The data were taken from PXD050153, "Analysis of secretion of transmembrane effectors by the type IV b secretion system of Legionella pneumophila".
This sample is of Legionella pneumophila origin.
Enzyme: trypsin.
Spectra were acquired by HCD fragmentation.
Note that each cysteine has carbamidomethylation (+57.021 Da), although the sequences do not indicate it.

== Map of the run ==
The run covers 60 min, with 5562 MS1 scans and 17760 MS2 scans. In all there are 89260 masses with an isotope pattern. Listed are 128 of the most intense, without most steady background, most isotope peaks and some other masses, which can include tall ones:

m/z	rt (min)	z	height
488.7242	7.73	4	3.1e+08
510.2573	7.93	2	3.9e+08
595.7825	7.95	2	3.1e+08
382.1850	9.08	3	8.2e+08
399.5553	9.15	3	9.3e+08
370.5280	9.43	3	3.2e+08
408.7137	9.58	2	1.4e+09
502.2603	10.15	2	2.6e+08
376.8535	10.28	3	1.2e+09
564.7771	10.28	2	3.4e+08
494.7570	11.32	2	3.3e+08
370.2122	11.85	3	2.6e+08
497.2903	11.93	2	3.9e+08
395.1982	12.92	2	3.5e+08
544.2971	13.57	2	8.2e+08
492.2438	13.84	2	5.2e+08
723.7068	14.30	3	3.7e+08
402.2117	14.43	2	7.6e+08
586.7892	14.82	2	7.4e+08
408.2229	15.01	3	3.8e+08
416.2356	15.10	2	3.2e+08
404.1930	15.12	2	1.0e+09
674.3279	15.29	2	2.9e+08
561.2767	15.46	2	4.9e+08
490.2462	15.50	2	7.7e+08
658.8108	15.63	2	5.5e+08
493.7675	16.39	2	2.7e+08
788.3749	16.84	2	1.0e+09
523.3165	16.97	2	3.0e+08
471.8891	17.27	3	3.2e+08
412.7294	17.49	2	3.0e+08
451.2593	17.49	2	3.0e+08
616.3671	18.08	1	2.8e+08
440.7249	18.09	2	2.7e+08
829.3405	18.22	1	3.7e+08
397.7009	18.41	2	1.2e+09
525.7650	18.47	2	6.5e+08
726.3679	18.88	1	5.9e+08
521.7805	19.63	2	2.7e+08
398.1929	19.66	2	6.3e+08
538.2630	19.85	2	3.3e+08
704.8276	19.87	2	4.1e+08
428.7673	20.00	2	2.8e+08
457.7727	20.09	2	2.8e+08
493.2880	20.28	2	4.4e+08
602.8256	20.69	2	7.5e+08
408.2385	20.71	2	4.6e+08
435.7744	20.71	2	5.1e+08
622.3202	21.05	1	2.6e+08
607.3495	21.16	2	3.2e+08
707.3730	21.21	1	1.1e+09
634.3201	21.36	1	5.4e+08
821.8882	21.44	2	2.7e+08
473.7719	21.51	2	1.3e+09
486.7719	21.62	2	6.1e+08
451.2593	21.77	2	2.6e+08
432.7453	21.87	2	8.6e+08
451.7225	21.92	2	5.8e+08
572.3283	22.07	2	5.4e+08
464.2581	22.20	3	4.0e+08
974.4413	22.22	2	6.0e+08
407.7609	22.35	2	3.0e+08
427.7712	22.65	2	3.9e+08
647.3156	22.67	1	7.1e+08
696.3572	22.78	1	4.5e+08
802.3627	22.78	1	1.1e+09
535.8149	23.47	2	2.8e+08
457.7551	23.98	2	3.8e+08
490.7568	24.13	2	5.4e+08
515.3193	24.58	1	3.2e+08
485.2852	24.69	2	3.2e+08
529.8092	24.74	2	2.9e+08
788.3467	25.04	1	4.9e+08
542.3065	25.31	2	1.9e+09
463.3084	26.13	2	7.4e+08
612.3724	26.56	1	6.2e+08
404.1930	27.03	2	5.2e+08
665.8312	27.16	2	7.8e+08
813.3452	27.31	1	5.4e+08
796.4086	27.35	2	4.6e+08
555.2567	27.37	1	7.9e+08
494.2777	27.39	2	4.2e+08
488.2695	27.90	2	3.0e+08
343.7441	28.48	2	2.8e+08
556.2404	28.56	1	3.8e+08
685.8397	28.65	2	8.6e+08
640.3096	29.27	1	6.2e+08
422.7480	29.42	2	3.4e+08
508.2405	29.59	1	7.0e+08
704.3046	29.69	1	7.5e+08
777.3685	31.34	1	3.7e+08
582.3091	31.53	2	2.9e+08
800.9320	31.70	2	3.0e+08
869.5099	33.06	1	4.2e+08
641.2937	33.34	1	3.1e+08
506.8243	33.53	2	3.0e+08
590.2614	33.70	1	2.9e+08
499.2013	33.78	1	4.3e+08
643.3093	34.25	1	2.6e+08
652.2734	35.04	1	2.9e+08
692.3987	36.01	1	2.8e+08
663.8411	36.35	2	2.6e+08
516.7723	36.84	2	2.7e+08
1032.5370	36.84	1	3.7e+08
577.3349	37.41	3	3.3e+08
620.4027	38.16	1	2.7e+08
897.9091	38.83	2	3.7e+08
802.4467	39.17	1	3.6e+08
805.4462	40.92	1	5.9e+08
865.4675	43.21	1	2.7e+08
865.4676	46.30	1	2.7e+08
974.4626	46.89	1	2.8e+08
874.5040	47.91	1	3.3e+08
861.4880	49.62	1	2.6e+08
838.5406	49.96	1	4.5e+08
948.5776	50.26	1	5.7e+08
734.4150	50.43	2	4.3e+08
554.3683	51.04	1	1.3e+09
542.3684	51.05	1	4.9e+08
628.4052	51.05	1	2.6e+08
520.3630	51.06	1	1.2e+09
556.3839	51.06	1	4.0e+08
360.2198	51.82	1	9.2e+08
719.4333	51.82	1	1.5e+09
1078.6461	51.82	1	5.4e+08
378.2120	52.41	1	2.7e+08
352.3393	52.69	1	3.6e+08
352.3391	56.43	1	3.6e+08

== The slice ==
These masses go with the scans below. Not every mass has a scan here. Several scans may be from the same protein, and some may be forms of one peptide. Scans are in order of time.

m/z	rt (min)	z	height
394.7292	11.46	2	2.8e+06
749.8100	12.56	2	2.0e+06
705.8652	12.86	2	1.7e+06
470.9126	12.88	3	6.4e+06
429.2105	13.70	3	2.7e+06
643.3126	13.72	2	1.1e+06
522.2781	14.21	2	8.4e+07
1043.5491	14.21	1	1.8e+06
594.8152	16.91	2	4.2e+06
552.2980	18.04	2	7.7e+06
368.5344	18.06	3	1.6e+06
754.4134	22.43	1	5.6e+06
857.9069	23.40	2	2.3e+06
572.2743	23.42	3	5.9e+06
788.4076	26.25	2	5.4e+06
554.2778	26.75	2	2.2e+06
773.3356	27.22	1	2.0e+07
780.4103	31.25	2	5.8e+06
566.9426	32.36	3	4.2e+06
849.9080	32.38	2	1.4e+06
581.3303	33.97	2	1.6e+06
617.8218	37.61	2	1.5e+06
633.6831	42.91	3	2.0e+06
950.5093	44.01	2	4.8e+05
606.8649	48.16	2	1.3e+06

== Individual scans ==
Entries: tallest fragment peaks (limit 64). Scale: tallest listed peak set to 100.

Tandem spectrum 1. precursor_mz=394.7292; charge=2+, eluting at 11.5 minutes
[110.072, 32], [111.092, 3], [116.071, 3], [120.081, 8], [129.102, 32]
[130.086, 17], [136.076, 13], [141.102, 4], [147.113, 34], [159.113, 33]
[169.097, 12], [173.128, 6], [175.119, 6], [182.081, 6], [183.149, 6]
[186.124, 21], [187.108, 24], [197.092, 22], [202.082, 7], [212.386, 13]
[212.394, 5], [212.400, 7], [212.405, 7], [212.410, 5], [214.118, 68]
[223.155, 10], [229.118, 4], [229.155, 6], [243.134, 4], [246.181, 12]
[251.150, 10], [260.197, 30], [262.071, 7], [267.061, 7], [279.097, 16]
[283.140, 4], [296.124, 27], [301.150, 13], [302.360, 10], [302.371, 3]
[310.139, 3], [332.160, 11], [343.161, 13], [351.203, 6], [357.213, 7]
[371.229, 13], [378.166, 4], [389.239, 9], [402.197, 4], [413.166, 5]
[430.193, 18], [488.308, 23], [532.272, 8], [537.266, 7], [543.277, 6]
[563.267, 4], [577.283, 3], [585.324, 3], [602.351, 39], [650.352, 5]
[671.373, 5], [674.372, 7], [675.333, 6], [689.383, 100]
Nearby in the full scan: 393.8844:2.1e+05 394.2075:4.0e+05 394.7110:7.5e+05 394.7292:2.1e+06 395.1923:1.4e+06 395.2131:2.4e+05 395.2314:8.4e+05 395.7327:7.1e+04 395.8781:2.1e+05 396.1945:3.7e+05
Fragment ions:
- 147.11: y1 +K
- 260.20: y2 +I
- 389.24: y3 +E
- 488.31: y4 +V
- 602.35: y5 +N
- 689.38: y6 +S
- 187.11: b2 +VS
- 301.15: b3 +N
- 129.10: y1-H2O
- 130.09: y1-NH3
- 371.23: y3-H2O
- 585.32: y5-NH3
- 671.37: y6-H2O
- 169.10: b2-H2O
- 283.14: b3-H2O
- 159.11: a2
- 186.12: int. NV-CO
- 202.08: int. SN
- 214.12: int. NV
- 229.12: int. VE
- 243.13: int. EI
- 343.16: int. NVE
- 430.19: int. SNVE
Proposed sequence: VSNVEIK (near certain, 99%)

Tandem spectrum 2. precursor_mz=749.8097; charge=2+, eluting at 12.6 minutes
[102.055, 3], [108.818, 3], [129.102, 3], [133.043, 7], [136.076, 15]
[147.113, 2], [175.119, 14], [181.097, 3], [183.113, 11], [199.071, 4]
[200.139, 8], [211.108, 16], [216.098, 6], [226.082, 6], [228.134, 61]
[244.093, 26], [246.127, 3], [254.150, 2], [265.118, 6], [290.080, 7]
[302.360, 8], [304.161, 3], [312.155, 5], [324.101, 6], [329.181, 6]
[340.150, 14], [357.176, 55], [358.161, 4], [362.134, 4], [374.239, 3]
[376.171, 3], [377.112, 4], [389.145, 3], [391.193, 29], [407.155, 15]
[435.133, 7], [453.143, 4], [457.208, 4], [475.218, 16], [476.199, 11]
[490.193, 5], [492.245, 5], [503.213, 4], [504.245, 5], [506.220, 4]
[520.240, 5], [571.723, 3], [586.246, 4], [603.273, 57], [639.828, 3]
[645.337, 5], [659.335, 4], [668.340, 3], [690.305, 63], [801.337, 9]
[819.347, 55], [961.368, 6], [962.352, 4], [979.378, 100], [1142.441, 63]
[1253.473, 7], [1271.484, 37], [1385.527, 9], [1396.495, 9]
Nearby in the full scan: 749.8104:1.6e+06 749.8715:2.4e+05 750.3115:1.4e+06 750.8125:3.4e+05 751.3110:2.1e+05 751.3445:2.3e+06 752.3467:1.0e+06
Fragment ions:
- 175.12: y1 +R
- 304.16: y2 +E
- 391.19: y3 +S
- 506.22: y4 +D
- 603.27: y5 +P
- 690.31: y6 +S
- 819.35: y7 +E
- 979.38: y8 +C
- 490.19: y8 2+
- 1142.44: y9 +Y
- 571.72: y9 2+
- 1271.48: y10 +E
- 1385.53: y11 +N
- 228.13: b2 +IN
- 357.18: b3 +E
- 520.24: b4 +Y
- 586.25: y5-NH3
- 801.34: y7-H2O
- 961.37: y8-H2O
- 962.35: y8-NH3
- 1253.47: y10-H2O
- 211.11: b2-NH3
- 340.15: b3-NH3
- 503.21: b4-NH3
- 200.14: a2
- 329.18: a3
- 492.25: a4
- 216.10: int. NE-CO
- 226.08: int. NE-H2O
- 244.09: int. NE
- 290.08: int. CE
- 324.10: int. YC
- 377.11: int. CES
- 389.15: int. NEY-H2O
- 407.16: int. NEY
- 435.13: int. EYC-H2O
- 453.14: int. EYC
- 102.06: imm. E
- 133.04: imm. C(cam)
- 136.08: imm. Y
Proposed sequence: INEYCESPDSER (near certain, 99%)

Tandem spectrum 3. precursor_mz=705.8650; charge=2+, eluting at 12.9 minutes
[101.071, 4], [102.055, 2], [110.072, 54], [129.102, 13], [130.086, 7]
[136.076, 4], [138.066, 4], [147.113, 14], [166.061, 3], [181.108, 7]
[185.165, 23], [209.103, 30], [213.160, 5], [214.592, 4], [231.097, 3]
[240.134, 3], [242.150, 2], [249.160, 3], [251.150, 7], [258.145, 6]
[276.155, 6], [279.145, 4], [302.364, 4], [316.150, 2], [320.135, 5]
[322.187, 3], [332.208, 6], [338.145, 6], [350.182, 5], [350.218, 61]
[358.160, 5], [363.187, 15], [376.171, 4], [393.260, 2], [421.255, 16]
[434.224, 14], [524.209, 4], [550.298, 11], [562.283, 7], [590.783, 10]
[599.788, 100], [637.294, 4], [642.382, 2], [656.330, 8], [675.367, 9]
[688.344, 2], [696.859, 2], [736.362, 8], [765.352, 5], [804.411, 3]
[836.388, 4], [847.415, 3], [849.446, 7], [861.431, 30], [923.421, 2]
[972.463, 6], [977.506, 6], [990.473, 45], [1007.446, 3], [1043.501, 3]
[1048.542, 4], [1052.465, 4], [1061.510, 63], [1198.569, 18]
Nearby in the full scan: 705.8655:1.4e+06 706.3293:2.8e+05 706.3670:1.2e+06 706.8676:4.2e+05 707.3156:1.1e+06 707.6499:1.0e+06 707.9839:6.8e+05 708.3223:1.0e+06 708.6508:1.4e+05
Fragment ions:
- 147.11: y1 +K
- 276.16: y2 +E
- 363.19: y3 +S
- 434.22: y4 +A
- 562.28: y5 +Q
- 675.37: y6 +L
- 804.41: y7 +E
- 861.43: y8 +G
- 990.47: y9 +E
- 1061.51: y10 +A
- 1198.57: y11 +H
- 599.79: y11 2+
- 656.33: y12 2+ +I
- 213.16: b2 +VI
- 350.22: b3 +H
- 421.26: b4 +A
- 550.30: b5 +E
- 736.36: b7 +GE
- 849.45: b8 +L
- 977.51: b9 +Q
- 1048.54: b10 +A
- 129.10: y1-H2O
- 130.09: y1-NH3
- 258.15: y2-H2O
- 972.46: y9-H2O
- 1043.50: y10-H2O
- 590.78: y11-H2O 2+
- 332.21: b3-H2O
- 185.17: a2
- 393.26: a4
- 696.86: precursor-H2O 2+
- 181.11: int. HA-CO
- 209.10: int. HA
- 242.15: int. LQ
- 251.15: int. IH
- 320.14: int. HAE-H2O
- 322.19: int. IHA
- 338.15: int. HAE
- 101.07: imm. Q
- 102.06: imm. E
- 110.07: imm. H
Proposed sequence: VIHAEGELQASEK (near certain, 99%)

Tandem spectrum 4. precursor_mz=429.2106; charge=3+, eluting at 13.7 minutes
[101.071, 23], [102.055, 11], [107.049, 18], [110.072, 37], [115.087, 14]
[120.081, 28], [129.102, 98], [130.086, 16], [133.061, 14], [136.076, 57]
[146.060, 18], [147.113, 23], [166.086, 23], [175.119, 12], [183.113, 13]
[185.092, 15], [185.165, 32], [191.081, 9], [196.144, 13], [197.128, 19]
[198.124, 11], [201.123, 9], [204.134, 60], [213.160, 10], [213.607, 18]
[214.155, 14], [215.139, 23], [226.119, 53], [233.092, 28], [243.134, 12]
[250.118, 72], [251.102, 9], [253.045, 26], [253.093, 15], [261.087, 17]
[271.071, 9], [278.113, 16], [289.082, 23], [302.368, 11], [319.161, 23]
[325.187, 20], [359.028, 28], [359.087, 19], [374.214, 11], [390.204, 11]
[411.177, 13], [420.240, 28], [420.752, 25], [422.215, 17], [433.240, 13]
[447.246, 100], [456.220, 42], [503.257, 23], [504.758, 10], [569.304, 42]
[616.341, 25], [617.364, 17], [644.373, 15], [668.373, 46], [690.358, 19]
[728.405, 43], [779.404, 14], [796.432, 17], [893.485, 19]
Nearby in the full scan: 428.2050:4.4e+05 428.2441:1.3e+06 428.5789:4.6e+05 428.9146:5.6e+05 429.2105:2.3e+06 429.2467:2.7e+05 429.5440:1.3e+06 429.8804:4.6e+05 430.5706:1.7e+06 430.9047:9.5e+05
Fragment ions:
- 147.11: y1 +K
- 204.13: y2 +G
- 319.16: y3 +D
- 456.22: y4 +H
- 569.30: y5 +I
- 668.37: y6 +V
- 796.43: y7 +Q
- 893.49: y8 +P
- 447.25: y8 2+
- 504.76: y9 2+ +D
- 278.11: b2 +NY
- 129.10: y1-H2O
- 130.09: y1-NH3
- 779.40: y7-NH3
- 390.20: y7-NH3 2+
- 261.09: b2-NH3
- 250.12: a2
- 325.19: int. PQV
- 690.36: int. PQVIHD
- 101.07: imm. Q
- 110.07: imm. H
- 136.08: imm. Y
Proposed sequence: NYDPQVIHDGK (near certain, 99%)

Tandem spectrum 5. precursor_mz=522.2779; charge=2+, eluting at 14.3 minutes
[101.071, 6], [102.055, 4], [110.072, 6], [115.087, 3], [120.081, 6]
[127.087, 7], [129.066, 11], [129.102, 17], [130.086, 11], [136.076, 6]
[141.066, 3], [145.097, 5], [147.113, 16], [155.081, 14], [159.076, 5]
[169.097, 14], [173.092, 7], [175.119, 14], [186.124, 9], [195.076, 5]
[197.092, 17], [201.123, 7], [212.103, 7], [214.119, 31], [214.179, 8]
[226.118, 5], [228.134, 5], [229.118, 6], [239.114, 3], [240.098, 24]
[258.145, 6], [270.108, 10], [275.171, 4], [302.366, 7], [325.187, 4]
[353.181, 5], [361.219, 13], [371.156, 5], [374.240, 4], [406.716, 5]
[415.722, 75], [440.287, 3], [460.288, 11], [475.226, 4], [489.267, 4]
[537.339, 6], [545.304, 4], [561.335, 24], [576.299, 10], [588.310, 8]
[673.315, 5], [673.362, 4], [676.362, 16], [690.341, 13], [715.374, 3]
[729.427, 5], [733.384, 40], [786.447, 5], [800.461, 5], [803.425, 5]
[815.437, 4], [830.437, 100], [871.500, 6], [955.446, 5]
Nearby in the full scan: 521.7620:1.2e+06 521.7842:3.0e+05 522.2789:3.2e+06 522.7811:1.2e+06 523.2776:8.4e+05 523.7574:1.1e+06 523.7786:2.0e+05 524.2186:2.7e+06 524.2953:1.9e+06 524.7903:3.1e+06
Fragment ions:
- 175.12: y1 +R
- 361.22: y3 +SV
- 460.29: y4 +V
- 561.34: y5 +T
- 676.36: y6 +D
- 733.38: y7 +G
- 830.44: y8 +P
- 415.72: y8 2+
- 214.12: b2 +VN
- 715.37: y7-H2O
- 406.72: y8-H2O 2+
- 197.09: b2-NH3
- 186.12: a2
- 127.09: int. PG-CO
- 155.08: int. PG
- 201.12: int. TV
- 212.10: int. NP
- 270.11: int. PGD
- 371.16: int. PGDT
Proposed sequence: VNPGDTVSVR (near certain, 99%)

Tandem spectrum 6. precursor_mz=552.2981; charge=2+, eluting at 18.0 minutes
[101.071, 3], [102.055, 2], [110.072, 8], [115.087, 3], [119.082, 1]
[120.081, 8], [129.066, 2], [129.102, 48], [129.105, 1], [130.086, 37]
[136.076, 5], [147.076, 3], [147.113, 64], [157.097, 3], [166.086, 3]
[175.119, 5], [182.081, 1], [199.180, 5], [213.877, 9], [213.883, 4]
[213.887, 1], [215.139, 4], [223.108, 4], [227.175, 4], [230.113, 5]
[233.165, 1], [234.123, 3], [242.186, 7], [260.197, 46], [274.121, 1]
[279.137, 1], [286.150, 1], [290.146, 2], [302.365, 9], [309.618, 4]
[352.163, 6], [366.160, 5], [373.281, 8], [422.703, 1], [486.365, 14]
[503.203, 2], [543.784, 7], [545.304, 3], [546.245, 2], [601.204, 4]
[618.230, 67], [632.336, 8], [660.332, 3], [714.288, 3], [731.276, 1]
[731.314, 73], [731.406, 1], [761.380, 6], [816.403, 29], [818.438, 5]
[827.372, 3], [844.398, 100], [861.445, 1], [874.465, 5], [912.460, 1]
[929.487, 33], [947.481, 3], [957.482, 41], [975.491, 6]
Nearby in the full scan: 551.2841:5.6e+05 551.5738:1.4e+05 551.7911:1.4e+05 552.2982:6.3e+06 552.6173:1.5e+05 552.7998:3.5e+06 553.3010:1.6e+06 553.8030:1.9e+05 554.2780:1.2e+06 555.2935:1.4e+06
Fragment ions:
- 147.11: y1 +K
- 260.20: y2 +L
- 373.28: y3 +L
- 486.37: y4 +L
- 818.44: y7 +GCD
- 947.48: y8 +E
- 286.15: b2 +RE
- 503.20: b4 +GC
- 618.23: b5 +D
- 309.62: b5 2+
- 731.31: b6 +L
- 366.16: b6 2+
- 844.40: b7 +L
- 422.70: b7 2+
- 957.48: b8 +L
- 129.10: y1-H2O
- 130.09: y1-NH3
- 242.19: y2-H2O
- 601.20: b5-NH3
- 714.29: b6-NH3
- 827.37: b7-NH3
- 816.40: a7
- 929.49: a8
- 543.78: precursor-NH3 2+
- 199.18: int. LL-CO
- 227.18: int. LL
- 102.06: imm. E
Proposed sequence: REGCDLLLK (near certain, 99%)

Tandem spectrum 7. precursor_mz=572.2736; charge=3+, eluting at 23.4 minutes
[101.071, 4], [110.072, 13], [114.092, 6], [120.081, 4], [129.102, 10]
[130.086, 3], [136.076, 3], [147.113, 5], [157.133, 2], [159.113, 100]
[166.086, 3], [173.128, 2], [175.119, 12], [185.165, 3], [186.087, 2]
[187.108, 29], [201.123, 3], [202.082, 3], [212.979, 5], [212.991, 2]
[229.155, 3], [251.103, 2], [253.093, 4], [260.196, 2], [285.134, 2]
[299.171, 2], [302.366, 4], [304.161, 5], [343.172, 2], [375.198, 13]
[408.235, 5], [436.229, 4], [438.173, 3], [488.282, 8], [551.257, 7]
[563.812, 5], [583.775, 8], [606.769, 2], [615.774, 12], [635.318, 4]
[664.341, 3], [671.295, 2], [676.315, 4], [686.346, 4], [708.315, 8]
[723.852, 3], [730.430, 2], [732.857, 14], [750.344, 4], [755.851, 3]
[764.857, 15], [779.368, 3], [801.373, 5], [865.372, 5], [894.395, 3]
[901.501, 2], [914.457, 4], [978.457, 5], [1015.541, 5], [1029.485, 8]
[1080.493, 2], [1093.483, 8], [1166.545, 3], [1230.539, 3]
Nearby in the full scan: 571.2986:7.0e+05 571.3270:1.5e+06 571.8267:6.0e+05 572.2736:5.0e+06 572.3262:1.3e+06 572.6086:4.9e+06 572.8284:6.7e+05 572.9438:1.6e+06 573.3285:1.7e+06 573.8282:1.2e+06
Fragment ions:
- 175.12: y1 +R
- 304.16: y2 +E
- 375.20: y3 +A
- 488.28: y4 +L
- 635.32: y5 +M[+15.9949]
- 750.34: y6 +D
- 865.37: y7 +D
- 978.46: y8 +L
- 1093.48: y9 +D
- 1230.54: y10 +H
- 615.77: y10 2+
- 708.32: y12 2+ +GQ
- 764.86: y13 2+ +L
- 187.11: b2 +SV
- 1080.49: b10
- 686.35: y6-CH4SO
- 801.37: y7-CH4SO
- 914.46: y8-CH4SO
- 1029.49: y9-CH4SO
- 1166.55: y10-CH4SO
- 583.78: y10-CH4SO 2+
- 606.77: y10-H2O 2+
- 671.30: y11-NH3 2+
- 676.32: y12-CH4SO 2+
- 732.86: y13-CH4SO 2+
- 755.85: y13-H2O 2+
- 159.11: a2
- 186.09: int. GQ
- 253.09: int. HD
- 299.17: int. LGQ
- 436.23: int. LGQH
- 438.17: int. GQHD
- 101.07: imm. Q
- 110.07: imm. H
Proposed sequence: SVLGQHDLDDM[+15.9949]LAER (near certain, 99%)

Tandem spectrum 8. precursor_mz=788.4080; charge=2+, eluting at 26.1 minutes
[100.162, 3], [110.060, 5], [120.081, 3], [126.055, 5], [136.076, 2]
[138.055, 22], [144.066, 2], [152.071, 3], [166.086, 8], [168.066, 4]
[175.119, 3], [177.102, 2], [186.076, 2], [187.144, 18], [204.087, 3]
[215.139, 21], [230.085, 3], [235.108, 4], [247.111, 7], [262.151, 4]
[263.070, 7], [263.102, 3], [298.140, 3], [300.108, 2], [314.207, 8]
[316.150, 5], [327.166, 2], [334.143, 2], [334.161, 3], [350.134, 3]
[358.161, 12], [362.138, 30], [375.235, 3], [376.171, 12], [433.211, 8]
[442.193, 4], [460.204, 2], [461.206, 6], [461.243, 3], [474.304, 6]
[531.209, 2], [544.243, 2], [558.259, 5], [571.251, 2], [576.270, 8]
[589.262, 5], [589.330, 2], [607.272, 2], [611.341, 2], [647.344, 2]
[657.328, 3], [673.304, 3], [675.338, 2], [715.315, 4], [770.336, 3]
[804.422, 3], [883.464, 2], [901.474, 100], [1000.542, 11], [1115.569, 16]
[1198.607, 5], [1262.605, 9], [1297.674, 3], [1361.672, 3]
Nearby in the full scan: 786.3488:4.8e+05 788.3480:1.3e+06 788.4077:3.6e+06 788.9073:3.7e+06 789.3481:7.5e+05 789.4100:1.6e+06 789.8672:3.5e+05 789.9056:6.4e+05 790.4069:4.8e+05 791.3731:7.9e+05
Fragment ions:
- 175.12: y1 +R
- 262.15: y2 +S
- 375.24: y3 +I
- 474.30: y4 +V
- 589.33: y5 +D
- 804.42: y7 +SQ
- 901.47: y8 +P
- 1000.54: y9 +V
- 1115.57: y10 +D
- 1262.61: y11 +M[+15.9949]
- 1361.67: y12 +V
- 215.14: b2 +TI
- 314.21: b3 +V
- 461.24: b4 +M[+15.9949]
- 576.27: b5 +D
- 675.34: b6 +V
- 883.46: y8-H2O
- 1198.61: y11-CH4SO
- 1297.67: y12-CH4SO
- 558.26: b5-H2O
- 611.34: b6-CH4SO
- 657.33: b6-H2O
- 187.14: a2
- 647.34: a6
- 247.11: int. VM[+15.9949]
- 263.07: int. M[+15.9949]D
- 362.14: int. VM[+15.9949]D
- 461.21: int. VM[+15.9949]DV
Proposed sequence: TIVM[+15.9949]DVPSQDVISR (near certain, 99%)

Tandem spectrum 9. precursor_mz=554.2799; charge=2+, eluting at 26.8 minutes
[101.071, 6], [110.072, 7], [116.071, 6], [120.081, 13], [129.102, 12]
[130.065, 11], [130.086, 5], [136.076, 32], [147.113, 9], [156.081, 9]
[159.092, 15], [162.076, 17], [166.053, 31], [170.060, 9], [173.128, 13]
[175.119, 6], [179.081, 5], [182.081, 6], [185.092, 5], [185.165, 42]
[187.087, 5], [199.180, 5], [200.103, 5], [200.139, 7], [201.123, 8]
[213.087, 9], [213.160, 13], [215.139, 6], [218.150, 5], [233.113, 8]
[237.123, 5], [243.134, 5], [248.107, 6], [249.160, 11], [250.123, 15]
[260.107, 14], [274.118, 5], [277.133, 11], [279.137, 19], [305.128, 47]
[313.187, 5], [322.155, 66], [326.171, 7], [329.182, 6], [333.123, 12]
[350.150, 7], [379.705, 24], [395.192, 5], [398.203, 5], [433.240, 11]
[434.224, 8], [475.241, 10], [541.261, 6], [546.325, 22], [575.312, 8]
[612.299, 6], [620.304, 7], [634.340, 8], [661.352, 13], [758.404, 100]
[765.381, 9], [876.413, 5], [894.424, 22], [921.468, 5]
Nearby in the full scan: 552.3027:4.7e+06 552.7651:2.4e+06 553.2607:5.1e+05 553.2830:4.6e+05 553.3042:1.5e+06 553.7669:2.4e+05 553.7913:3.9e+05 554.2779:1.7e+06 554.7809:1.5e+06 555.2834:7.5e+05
Fragment ions:
- 147.11: y1 +K
- 218.15: y2 +A
- 433.24: y4 +SQ
- 546.33: y5 +L
- 661.35: y6 +D
- 758.40: y7 +P
- 379.71: y7 2+
- 921.47: y8 +Y
- 350.15: b2 +WY
- 129.10: y1-H2O
- 130.09: y1-NH3
- 200.14: y2-H2O
- 201.12: y2-NH3
- 329.18: y3-NH3
- 322.16: a2
- 326.17: int. PDL
- 541.26: int. PDLSQ
- 612.30: int. PDLSQA
- 101.07: imm. Q
- 136.08: imm. Y
- 159.09: imm. W
Proposed sequence: WYPDLSQAK (near certain, 99%)

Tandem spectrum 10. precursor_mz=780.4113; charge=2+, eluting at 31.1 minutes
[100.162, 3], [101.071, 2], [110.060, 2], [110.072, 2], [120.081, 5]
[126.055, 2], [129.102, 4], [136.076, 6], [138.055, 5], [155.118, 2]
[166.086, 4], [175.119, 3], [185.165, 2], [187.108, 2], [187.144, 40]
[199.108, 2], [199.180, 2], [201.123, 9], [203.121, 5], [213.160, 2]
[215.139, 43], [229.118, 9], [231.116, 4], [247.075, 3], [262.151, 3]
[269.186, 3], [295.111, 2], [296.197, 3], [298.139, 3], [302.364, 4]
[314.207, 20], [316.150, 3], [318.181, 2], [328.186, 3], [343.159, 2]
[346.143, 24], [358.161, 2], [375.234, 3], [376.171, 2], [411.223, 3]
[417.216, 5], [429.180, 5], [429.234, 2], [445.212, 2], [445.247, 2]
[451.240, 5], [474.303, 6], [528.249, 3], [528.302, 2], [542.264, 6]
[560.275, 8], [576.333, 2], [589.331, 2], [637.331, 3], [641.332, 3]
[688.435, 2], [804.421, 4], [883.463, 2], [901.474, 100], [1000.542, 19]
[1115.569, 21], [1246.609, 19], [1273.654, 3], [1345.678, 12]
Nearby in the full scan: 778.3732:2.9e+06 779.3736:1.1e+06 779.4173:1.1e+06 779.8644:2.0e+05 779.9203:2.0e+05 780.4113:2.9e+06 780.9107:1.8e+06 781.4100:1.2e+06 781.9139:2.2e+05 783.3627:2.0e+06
Against scan 8, this peptide measures about 15.99 Da lighter. The peaks in common include that scan's y2, y3, y4, y5, y7, y8, y9 and y10. Shifted by that mass: that scan's b4 to 445.25, b5 to 560.28, y11 to 1246.61, y12 to 1345.68.
Fragment ions:
- 175.12: y1 +R
- 262.15: y2 +S
- 375.23: y3 +I
- 474.30: y4 +V
- 589.33: y5 +D
- 804.42: y7 +SQ
- 901.47: y8 +P
- 451.24: y8 2+
- 1000.54: y9 +V
- 1115.57: y10 +D
- 1246.61: y11 +M
- 1345.68: y12 +V
- 215.14: b2 +TI
- 314.21: b3 +V
- 445.25: b4 +M
- 560.28: b5 +D
- 883.46: y8-H2O
- 296.20: b3-H2O
- 542.26: b5-H2O
- 641.33: b6-H2O
- 187.14: a2
- 185.17: int. IV-CO
- 201.12: int. IS
- 203.12: int. VM-CO
- 213.16: int. IV
- 231.12: int. VM
- 247.08: int. MD
- 328.19: int. DVI
- 343.16: int. QDV
- 346.14: int. VMD
- 445.21: int. VMDV
- 101.07: imm. Q
Proposed sequence: TIVMDVPSQDVISR (near certain, 99%)

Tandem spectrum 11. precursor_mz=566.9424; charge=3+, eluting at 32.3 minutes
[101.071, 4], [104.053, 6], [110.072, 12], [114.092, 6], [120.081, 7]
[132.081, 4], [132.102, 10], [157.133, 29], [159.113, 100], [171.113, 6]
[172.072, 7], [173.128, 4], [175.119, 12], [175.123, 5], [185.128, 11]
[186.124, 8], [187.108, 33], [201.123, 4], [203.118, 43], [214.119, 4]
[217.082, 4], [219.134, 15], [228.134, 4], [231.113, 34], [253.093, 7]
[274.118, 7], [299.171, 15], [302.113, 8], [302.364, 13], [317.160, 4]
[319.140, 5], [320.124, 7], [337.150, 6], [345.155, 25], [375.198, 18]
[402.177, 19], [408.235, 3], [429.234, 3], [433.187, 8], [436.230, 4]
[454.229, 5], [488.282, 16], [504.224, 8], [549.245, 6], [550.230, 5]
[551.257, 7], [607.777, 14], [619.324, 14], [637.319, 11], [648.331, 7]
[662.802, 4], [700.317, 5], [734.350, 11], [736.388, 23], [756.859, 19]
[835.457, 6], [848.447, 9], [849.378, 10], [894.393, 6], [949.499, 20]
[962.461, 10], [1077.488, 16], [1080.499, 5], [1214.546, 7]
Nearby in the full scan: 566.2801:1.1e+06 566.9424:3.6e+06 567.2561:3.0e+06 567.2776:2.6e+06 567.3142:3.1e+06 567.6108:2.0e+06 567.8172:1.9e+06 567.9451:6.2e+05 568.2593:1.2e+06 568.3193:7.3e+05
Relative to scan 7, this peptide measures about 15.99 Da lighter. The peaks in common include that scan's b2, b10, y1, y3 and y4. Moved by the same mass: scan 7's y5 to 619.32, y6 to 734.35, y7 to 849.38, y8 to 962.46, y9 to 1077.49.
Fragment ions:
- 175.12: y1 +R
- 375.20: y3 +AE
- 488.28: y4 +L
- 619.32: y5 +M
- 734.35: y6 +D
- 849.38: y7 +D
- 962.46: y8 +L
- 1077.49: y9 +D
- 1214.55: y10 +H
- 607.78: y10 2+
- 700.32: y12 2+ +GQ
- 756.86: y13 2+ +L
- 187.11: b2 +SV
- 1080.50: b10
- 159.11: a2
- 171.11: int. LG
- 253.09: int. HD
- 436.23: int. LGQH
- 101.07: imm. Q
- 104.05: imm. M
- 110.07: imm. H
Proposed sequence: SVLGQHDLDDMLAER (near certain, 99%)
Probably mixed in: AINVVFDVEK/2 at m/z 567.31, with b2 185.13, b3 299.17, y5 637.32, y6 736.39, y7 835.46, y8 949.50

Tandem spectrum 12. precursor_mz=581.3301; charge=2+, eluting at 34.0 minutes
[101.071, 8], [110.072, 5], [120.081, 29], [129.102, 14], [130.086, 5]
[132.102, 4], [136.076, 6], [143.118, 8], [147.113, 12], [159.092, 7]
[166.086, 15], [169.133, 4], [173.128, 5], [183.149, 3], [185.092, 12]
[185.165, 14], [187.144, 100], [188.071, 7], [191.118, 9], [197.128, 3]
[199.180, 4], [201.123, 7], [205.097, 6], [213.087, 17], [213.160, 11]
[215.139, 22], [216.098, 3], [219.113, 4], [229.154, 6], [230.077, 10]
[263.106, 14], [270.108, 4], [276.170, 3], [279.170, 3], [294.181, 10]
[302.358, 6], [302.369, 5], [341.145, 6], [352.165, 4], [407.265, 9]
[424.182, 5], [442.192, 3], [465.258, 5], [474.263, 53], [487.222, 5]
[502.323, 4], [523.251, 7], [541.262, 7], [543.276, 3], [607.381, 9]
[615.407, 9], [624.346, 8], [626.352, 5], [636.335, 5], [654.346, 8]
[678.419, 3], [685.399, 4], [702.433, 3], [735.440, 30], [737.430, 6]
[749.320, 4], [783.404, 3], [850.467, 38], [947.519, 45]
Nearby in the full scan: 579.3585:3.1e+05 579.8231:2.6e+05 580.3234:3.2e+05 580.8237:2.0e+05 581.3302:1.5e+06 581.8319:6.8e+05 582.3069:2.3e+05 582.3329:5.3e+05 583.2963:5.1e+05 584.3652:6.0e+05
Fragment ions:
- 147.11: y1 +K
- 294.18: y2 +F
- 407.27: y3 +L
- 607.38: y5 +TV
- 678.42: y6 +A
- 735.44: y7 +G
- 850.47: y8 +D
- 947.52: y9 +P
- 474.26: y9 2+
- 215.14: b2 +TL
- 129.10: y1-H2O
- 130.09: y1-NH3
- 276.17: y2-H2O
- 465.26: y9-H2O 2+
- 197.13: b2-H2O
- 187.14: a2
- 173.13: int. TV-CO
- 185.09: int. PD-CO
- 185.17: int. VL-CO
- 201.12: int. TV
- 213.09: int. PD
- 213.16: int. VL
- 270.11: int. PDG
- 341.15: int. PDGA
- 442.19: int. PDGAT
- 541.26: int. PDGATV
- 120.08: imm. F
Proposed sequence: TLPDGATVLFK (near certain, 99%)

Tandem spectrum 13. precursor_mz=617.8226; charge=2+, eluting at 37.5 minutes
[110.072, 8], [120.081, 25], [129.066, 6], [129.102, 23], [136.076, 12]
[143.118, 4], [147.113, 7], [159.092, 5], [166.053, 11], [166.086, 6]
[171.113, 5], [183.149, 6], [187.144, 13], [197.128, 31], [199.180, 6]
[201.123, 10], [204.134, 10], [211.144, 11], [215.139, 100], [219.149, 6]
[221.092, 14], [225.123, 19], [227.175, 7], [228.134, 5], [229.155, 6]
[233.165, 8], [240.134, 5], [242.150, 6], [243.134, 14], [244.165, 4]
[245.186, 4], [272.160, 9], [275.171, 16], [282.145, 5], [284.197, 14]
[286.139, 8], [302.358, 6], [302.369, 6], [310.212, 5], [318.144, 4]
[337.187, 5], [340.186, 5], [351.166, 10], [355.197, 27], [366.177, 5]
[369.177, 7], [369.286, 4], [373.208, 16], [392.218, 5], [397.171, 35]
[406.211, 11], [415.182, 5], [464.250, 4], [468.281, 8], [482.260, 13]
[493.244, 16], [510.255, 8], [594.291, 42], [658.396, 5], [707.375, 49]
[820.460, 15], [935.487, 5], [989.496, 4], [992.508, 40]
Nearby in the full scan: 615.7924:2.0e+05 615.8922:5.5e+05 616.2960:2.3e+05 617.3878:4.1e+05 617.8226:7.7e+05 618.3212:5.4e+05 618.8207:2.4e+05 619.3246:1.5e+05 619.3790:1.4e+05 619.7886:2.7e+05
Fragment ions:
- 147.11: y1 +K
- 204.13: y2 +G
- 275.17: y3 +A
- 406.21: y4 +M
- 493.24: y5 +S
- 594.29: y6 +T
- 707.38: y7 +L
- 820.46: y8 +I
- 935.49: y9 +D
- 992.51: y10 +G
- 243.13: b2 +EI
- 415.18: b4 +GD
- 129.10: y1-H2O
- 225.12: b2-H2O
- 282.15: b3-H2O
- 397.17: b4-H2O
- 510.26: b5-H2O
- 215.14: a2
- 272.16: a3
- 129.07: int. AG
- 143.12: int. IG-CO
- 171.11: int. IG
- 199.18: int. IL-CO
- 227.18: int. IL
- 286.14: int. IGD
Proposed sequence: EIGDILTSMAGK (toss-up, 50%); else ELGDILTSMAGK (toss-up, 50%)
The I/L forms fit the peaks equally well.

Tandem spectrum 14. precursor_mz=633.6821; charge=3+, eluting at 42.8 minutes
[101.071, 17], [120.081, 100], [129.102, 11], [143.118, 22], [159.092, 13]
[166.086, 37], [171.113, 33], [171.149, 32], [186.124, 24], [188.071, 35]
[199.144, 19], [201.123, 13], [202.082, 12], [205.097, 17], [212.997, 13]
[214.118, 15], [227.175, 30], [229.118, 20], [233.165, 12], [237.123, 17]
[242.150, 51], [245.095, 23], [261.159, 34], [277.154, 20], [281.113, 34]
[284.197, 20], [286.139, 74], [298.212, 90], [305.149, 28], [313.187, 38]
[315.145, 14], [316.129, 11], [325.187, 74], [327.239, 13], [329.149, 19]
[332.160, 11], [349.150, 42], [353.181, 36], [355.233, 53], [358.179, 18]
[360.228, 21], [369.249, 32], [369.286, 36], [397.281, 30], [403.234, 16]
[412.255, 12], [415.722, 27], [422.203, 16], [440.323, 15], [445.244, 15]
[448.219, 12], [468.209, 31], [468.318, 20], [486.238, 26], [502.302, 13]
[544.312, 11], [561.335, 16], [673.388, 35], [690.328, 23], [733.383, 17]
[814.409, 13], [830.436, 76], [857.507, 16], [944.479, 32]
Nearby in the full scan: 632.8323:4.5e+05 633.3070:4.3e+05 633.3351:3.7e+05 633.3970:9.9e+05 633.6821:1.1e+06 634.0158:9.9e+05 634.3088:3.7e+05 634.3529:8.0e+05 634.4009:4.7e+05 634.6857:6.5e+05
Compared with scan 5, this peptide measures about 855.48 Da heavier. Recurring here: that scan's y5, y7, y8 and y8 2+.
Fragment ions:
- 561.34: y5
- 733.38: y7 +GD
- 830.44: y8 +P
- 415.72: y8 2+
- 944.48: y9 +N
- 199.14: b2 +VV
- 313.19: b3 +N
- 412.26: b4 +V
- 544.31: y5-NH3
- 171.15: a2
- 332.16: int. PSF
- 360.23: int. FLV
- 445.24: int. PSFL
- 120.08: imm. F
Proposed sequence: VVNVPSFLVNPGDTVSVR (very likely, 90%)

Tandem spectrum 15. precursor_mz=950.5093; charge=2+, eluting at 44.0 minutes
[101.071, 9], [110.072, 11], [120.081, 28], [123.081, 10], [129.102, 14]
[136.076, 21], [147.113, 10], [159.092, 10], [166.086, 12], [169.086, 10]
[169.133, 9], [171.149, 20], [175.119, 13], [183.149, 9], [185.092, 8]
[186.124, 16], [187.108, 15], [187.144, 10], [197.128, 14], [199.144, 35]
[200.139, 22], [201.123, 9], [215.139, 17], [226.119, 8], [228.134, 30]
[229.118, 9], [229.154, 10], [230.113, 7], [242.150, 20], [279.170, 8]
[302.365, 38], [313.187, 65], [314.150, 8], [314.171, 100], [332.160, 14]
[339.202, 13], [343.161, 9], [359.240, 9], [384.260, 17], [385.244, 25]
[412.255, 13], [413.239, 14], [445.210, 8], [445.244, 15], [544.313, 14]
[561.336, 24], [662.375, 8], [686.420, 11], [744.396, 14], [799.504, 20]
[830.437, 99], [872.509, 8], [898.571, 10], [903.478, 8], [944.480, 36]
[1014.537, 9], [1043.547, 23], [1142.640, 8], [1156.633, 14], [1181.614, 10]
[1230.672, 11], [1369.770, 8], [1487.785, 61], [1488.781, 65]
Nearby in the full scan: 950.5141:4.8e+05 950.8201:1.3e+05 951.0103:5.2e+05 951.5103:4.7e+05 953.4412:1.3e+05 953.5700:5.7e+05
Relative to scan 14, the neutral mass is about 0.98 Da heavier. The peaks in common include scan 14's b2, y5, y8 and y9. Moved by the same mass: that scan's b3 to 314.17, b4 to 413.24.
Fragment ions:
- 175.12: y1 +R
- 561.34: y5
- 830.44: y8 +PGD
- 944.48: y9 +N
- 1043.55: y10 +V
- 1156.63: y11 +L
- 1487.79: y14 +PSF
- 199.14: b2 +VV
- 314.17: b3 +N[+0.9840]
- 413.24: b4 +V
- 744.40: b7 +PSF
- 544.31: y5-NH3
- 171.15: a2
- 385.24: a4
- 169.13: int. VP-CO
- 185.09: int. PS
- 187.11: int. VS
- 197.13: int. VP
- 201.12: int. TV
- 314.15: int. PSF-H2O
- 332.16: int. PSF
- 445.24: int. PSFL
- 120.08: imm. F
- 1488.78: y14 isotope
Proposed sequence: VVN[+0.9840]VPSFLVNPGDTVSVR (very likely, 90%); else VVNVPSFLVNPGDTVSVR as its M+1 isotope (long shot, 5%)
The 1 Da shift has two readings: isotope or deamidation.

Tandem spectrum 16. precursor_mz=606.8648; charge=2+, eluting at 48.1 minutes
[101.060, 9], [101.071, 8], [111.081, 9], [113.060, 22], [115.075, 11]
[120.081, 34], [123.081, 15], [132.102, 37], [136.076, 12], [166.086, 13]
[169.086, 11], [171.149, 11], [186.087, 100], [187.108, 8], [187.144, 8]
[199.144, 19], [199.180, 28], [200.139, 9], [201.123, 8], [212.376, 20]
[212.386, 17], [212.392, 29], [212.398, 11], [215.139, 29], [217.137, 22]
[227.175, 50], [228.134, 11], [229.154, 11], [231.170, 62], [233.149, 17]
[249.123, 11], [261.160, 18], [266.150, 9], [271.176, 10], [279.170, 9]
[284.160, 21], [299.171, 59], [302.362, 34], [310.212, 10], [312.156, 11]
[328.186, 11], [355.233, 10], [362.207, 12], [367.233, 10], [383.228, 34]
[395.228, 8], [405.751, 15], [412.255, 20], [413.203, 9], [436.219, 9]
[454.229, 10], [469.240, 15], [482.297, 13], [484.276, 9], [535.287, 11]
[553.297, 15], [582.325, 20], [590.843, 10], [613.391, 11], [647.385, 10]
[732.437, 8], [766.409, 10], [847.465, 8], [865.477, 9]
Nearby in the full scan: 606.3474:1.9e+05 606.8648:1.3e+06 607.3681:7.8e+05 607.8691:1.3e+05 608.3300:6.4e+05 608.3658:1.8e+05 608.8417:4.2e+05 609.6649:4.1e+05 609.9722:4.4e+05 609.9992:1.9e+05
Fragment ions: none made
Proposed sequence: unidentified

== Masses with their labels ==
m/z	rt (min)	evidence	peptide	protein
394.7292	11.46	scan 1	VSNVEIK	Slipin family protein (A0AAN5PFE0)
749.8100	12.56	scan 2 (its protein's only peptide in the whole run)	INEYCESPDSER	Metal-dependent hydrolase (A0AAN5T289) (rests on one peptide)
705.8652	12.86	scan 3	VIHAEGELQASEK	Slipin family protein (A0AAN5PFE0)
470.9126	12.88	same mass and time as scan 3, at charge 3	VIHAEGELQASEK	Slipin family protein (A0AAN5PFE0)
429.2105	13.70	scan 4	NYDPQVIHDGK	Lytic transglycosylase MltA domain-containing protein (A0AAN5Q504)
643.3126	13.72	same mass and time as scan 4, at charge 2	NYDPQVIHDGK	Lytic transglycosylase MltA domain-containing protein (A0AAN5Q504)
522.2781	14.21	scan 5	VNPGDTVSVR	rpsD
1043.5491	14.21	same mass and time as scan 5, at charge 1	VNPGDTVSVR	rpsD
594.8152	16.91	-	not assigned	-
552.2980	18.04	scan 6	REGCDLLLK	rpsD
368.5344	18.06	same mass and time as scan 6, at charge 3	REGCDLLLK	rpsD
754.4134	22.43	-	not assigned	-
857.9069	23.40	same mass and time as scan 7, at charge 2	SVLGQHDLDDM[+15.9949]LAER	Slipin family protein (A0AAN5PFE0)
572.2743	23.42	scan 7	SVLGQHDLDDM[+15.9949]LAER	Slipin family protein (A0AAN5PFE0)
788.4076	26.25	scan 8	TIVM[+15.9949]DVPSQDVISR	Slipin family protein (A0AAN5PFE0)
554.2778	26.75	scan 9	WYPDLSQAK	Lytic transglycosylase MltA domain-containing protein (A0AAN5Q504)
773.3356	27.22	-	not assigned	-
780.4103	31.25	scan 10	TIVMDVPSQDVISR	Slipin family protein (A0AAN5PFE0)
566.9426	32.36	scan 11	SVLGQHDLDDMLAER	Slipin family protein (A0AAN5PFE0)
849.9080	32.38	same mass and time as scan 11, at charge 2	SVLGQHDLDDMLAER	Slipin family protein (A0AAN5PFE0)
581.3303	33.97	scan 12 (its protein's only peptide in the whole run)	TLPDGATVLFK	Cold-shock protein (A0AAQ2DJT3) (rests on one peptide)
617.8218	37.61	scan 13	EIGDILTSMAGK (I or L uncertain)	Slipin family protein (A0AAN5PFE0)
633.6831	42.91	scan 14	VVNVPSFLVNPGDTVSVR	rpsD
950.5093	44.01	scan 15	VVN[+0.9840]VPSFLVNPGDTVSVR	rpsD
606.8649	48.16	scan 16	not assigned	-

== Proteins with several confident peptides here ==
- Scans 1, 3, 7, 8, 10, 11 and 13: 5 peptides of Slipin family protein (JBJ86_03455, A0AAN5PFE0). These scans cover residues 70-83, 125-139, 161-167, 193-205 and 246-257 of its 259 residues.
- Scans 4 and 9: 2 peptides of Lytic transglycosylase MltA domain-containing protein (JBK99_11670, A0AAN5Q504). These scans cover residues 56-66 and 104-112 of its 356 residues.
- Scans 5, 6, 14 and 15: 3 peptides of Small ribosomal subunit protein uS4 (rpsD, Q5ZYL9). These scans cover residues 14-22 and 129-146 of its 206 residues.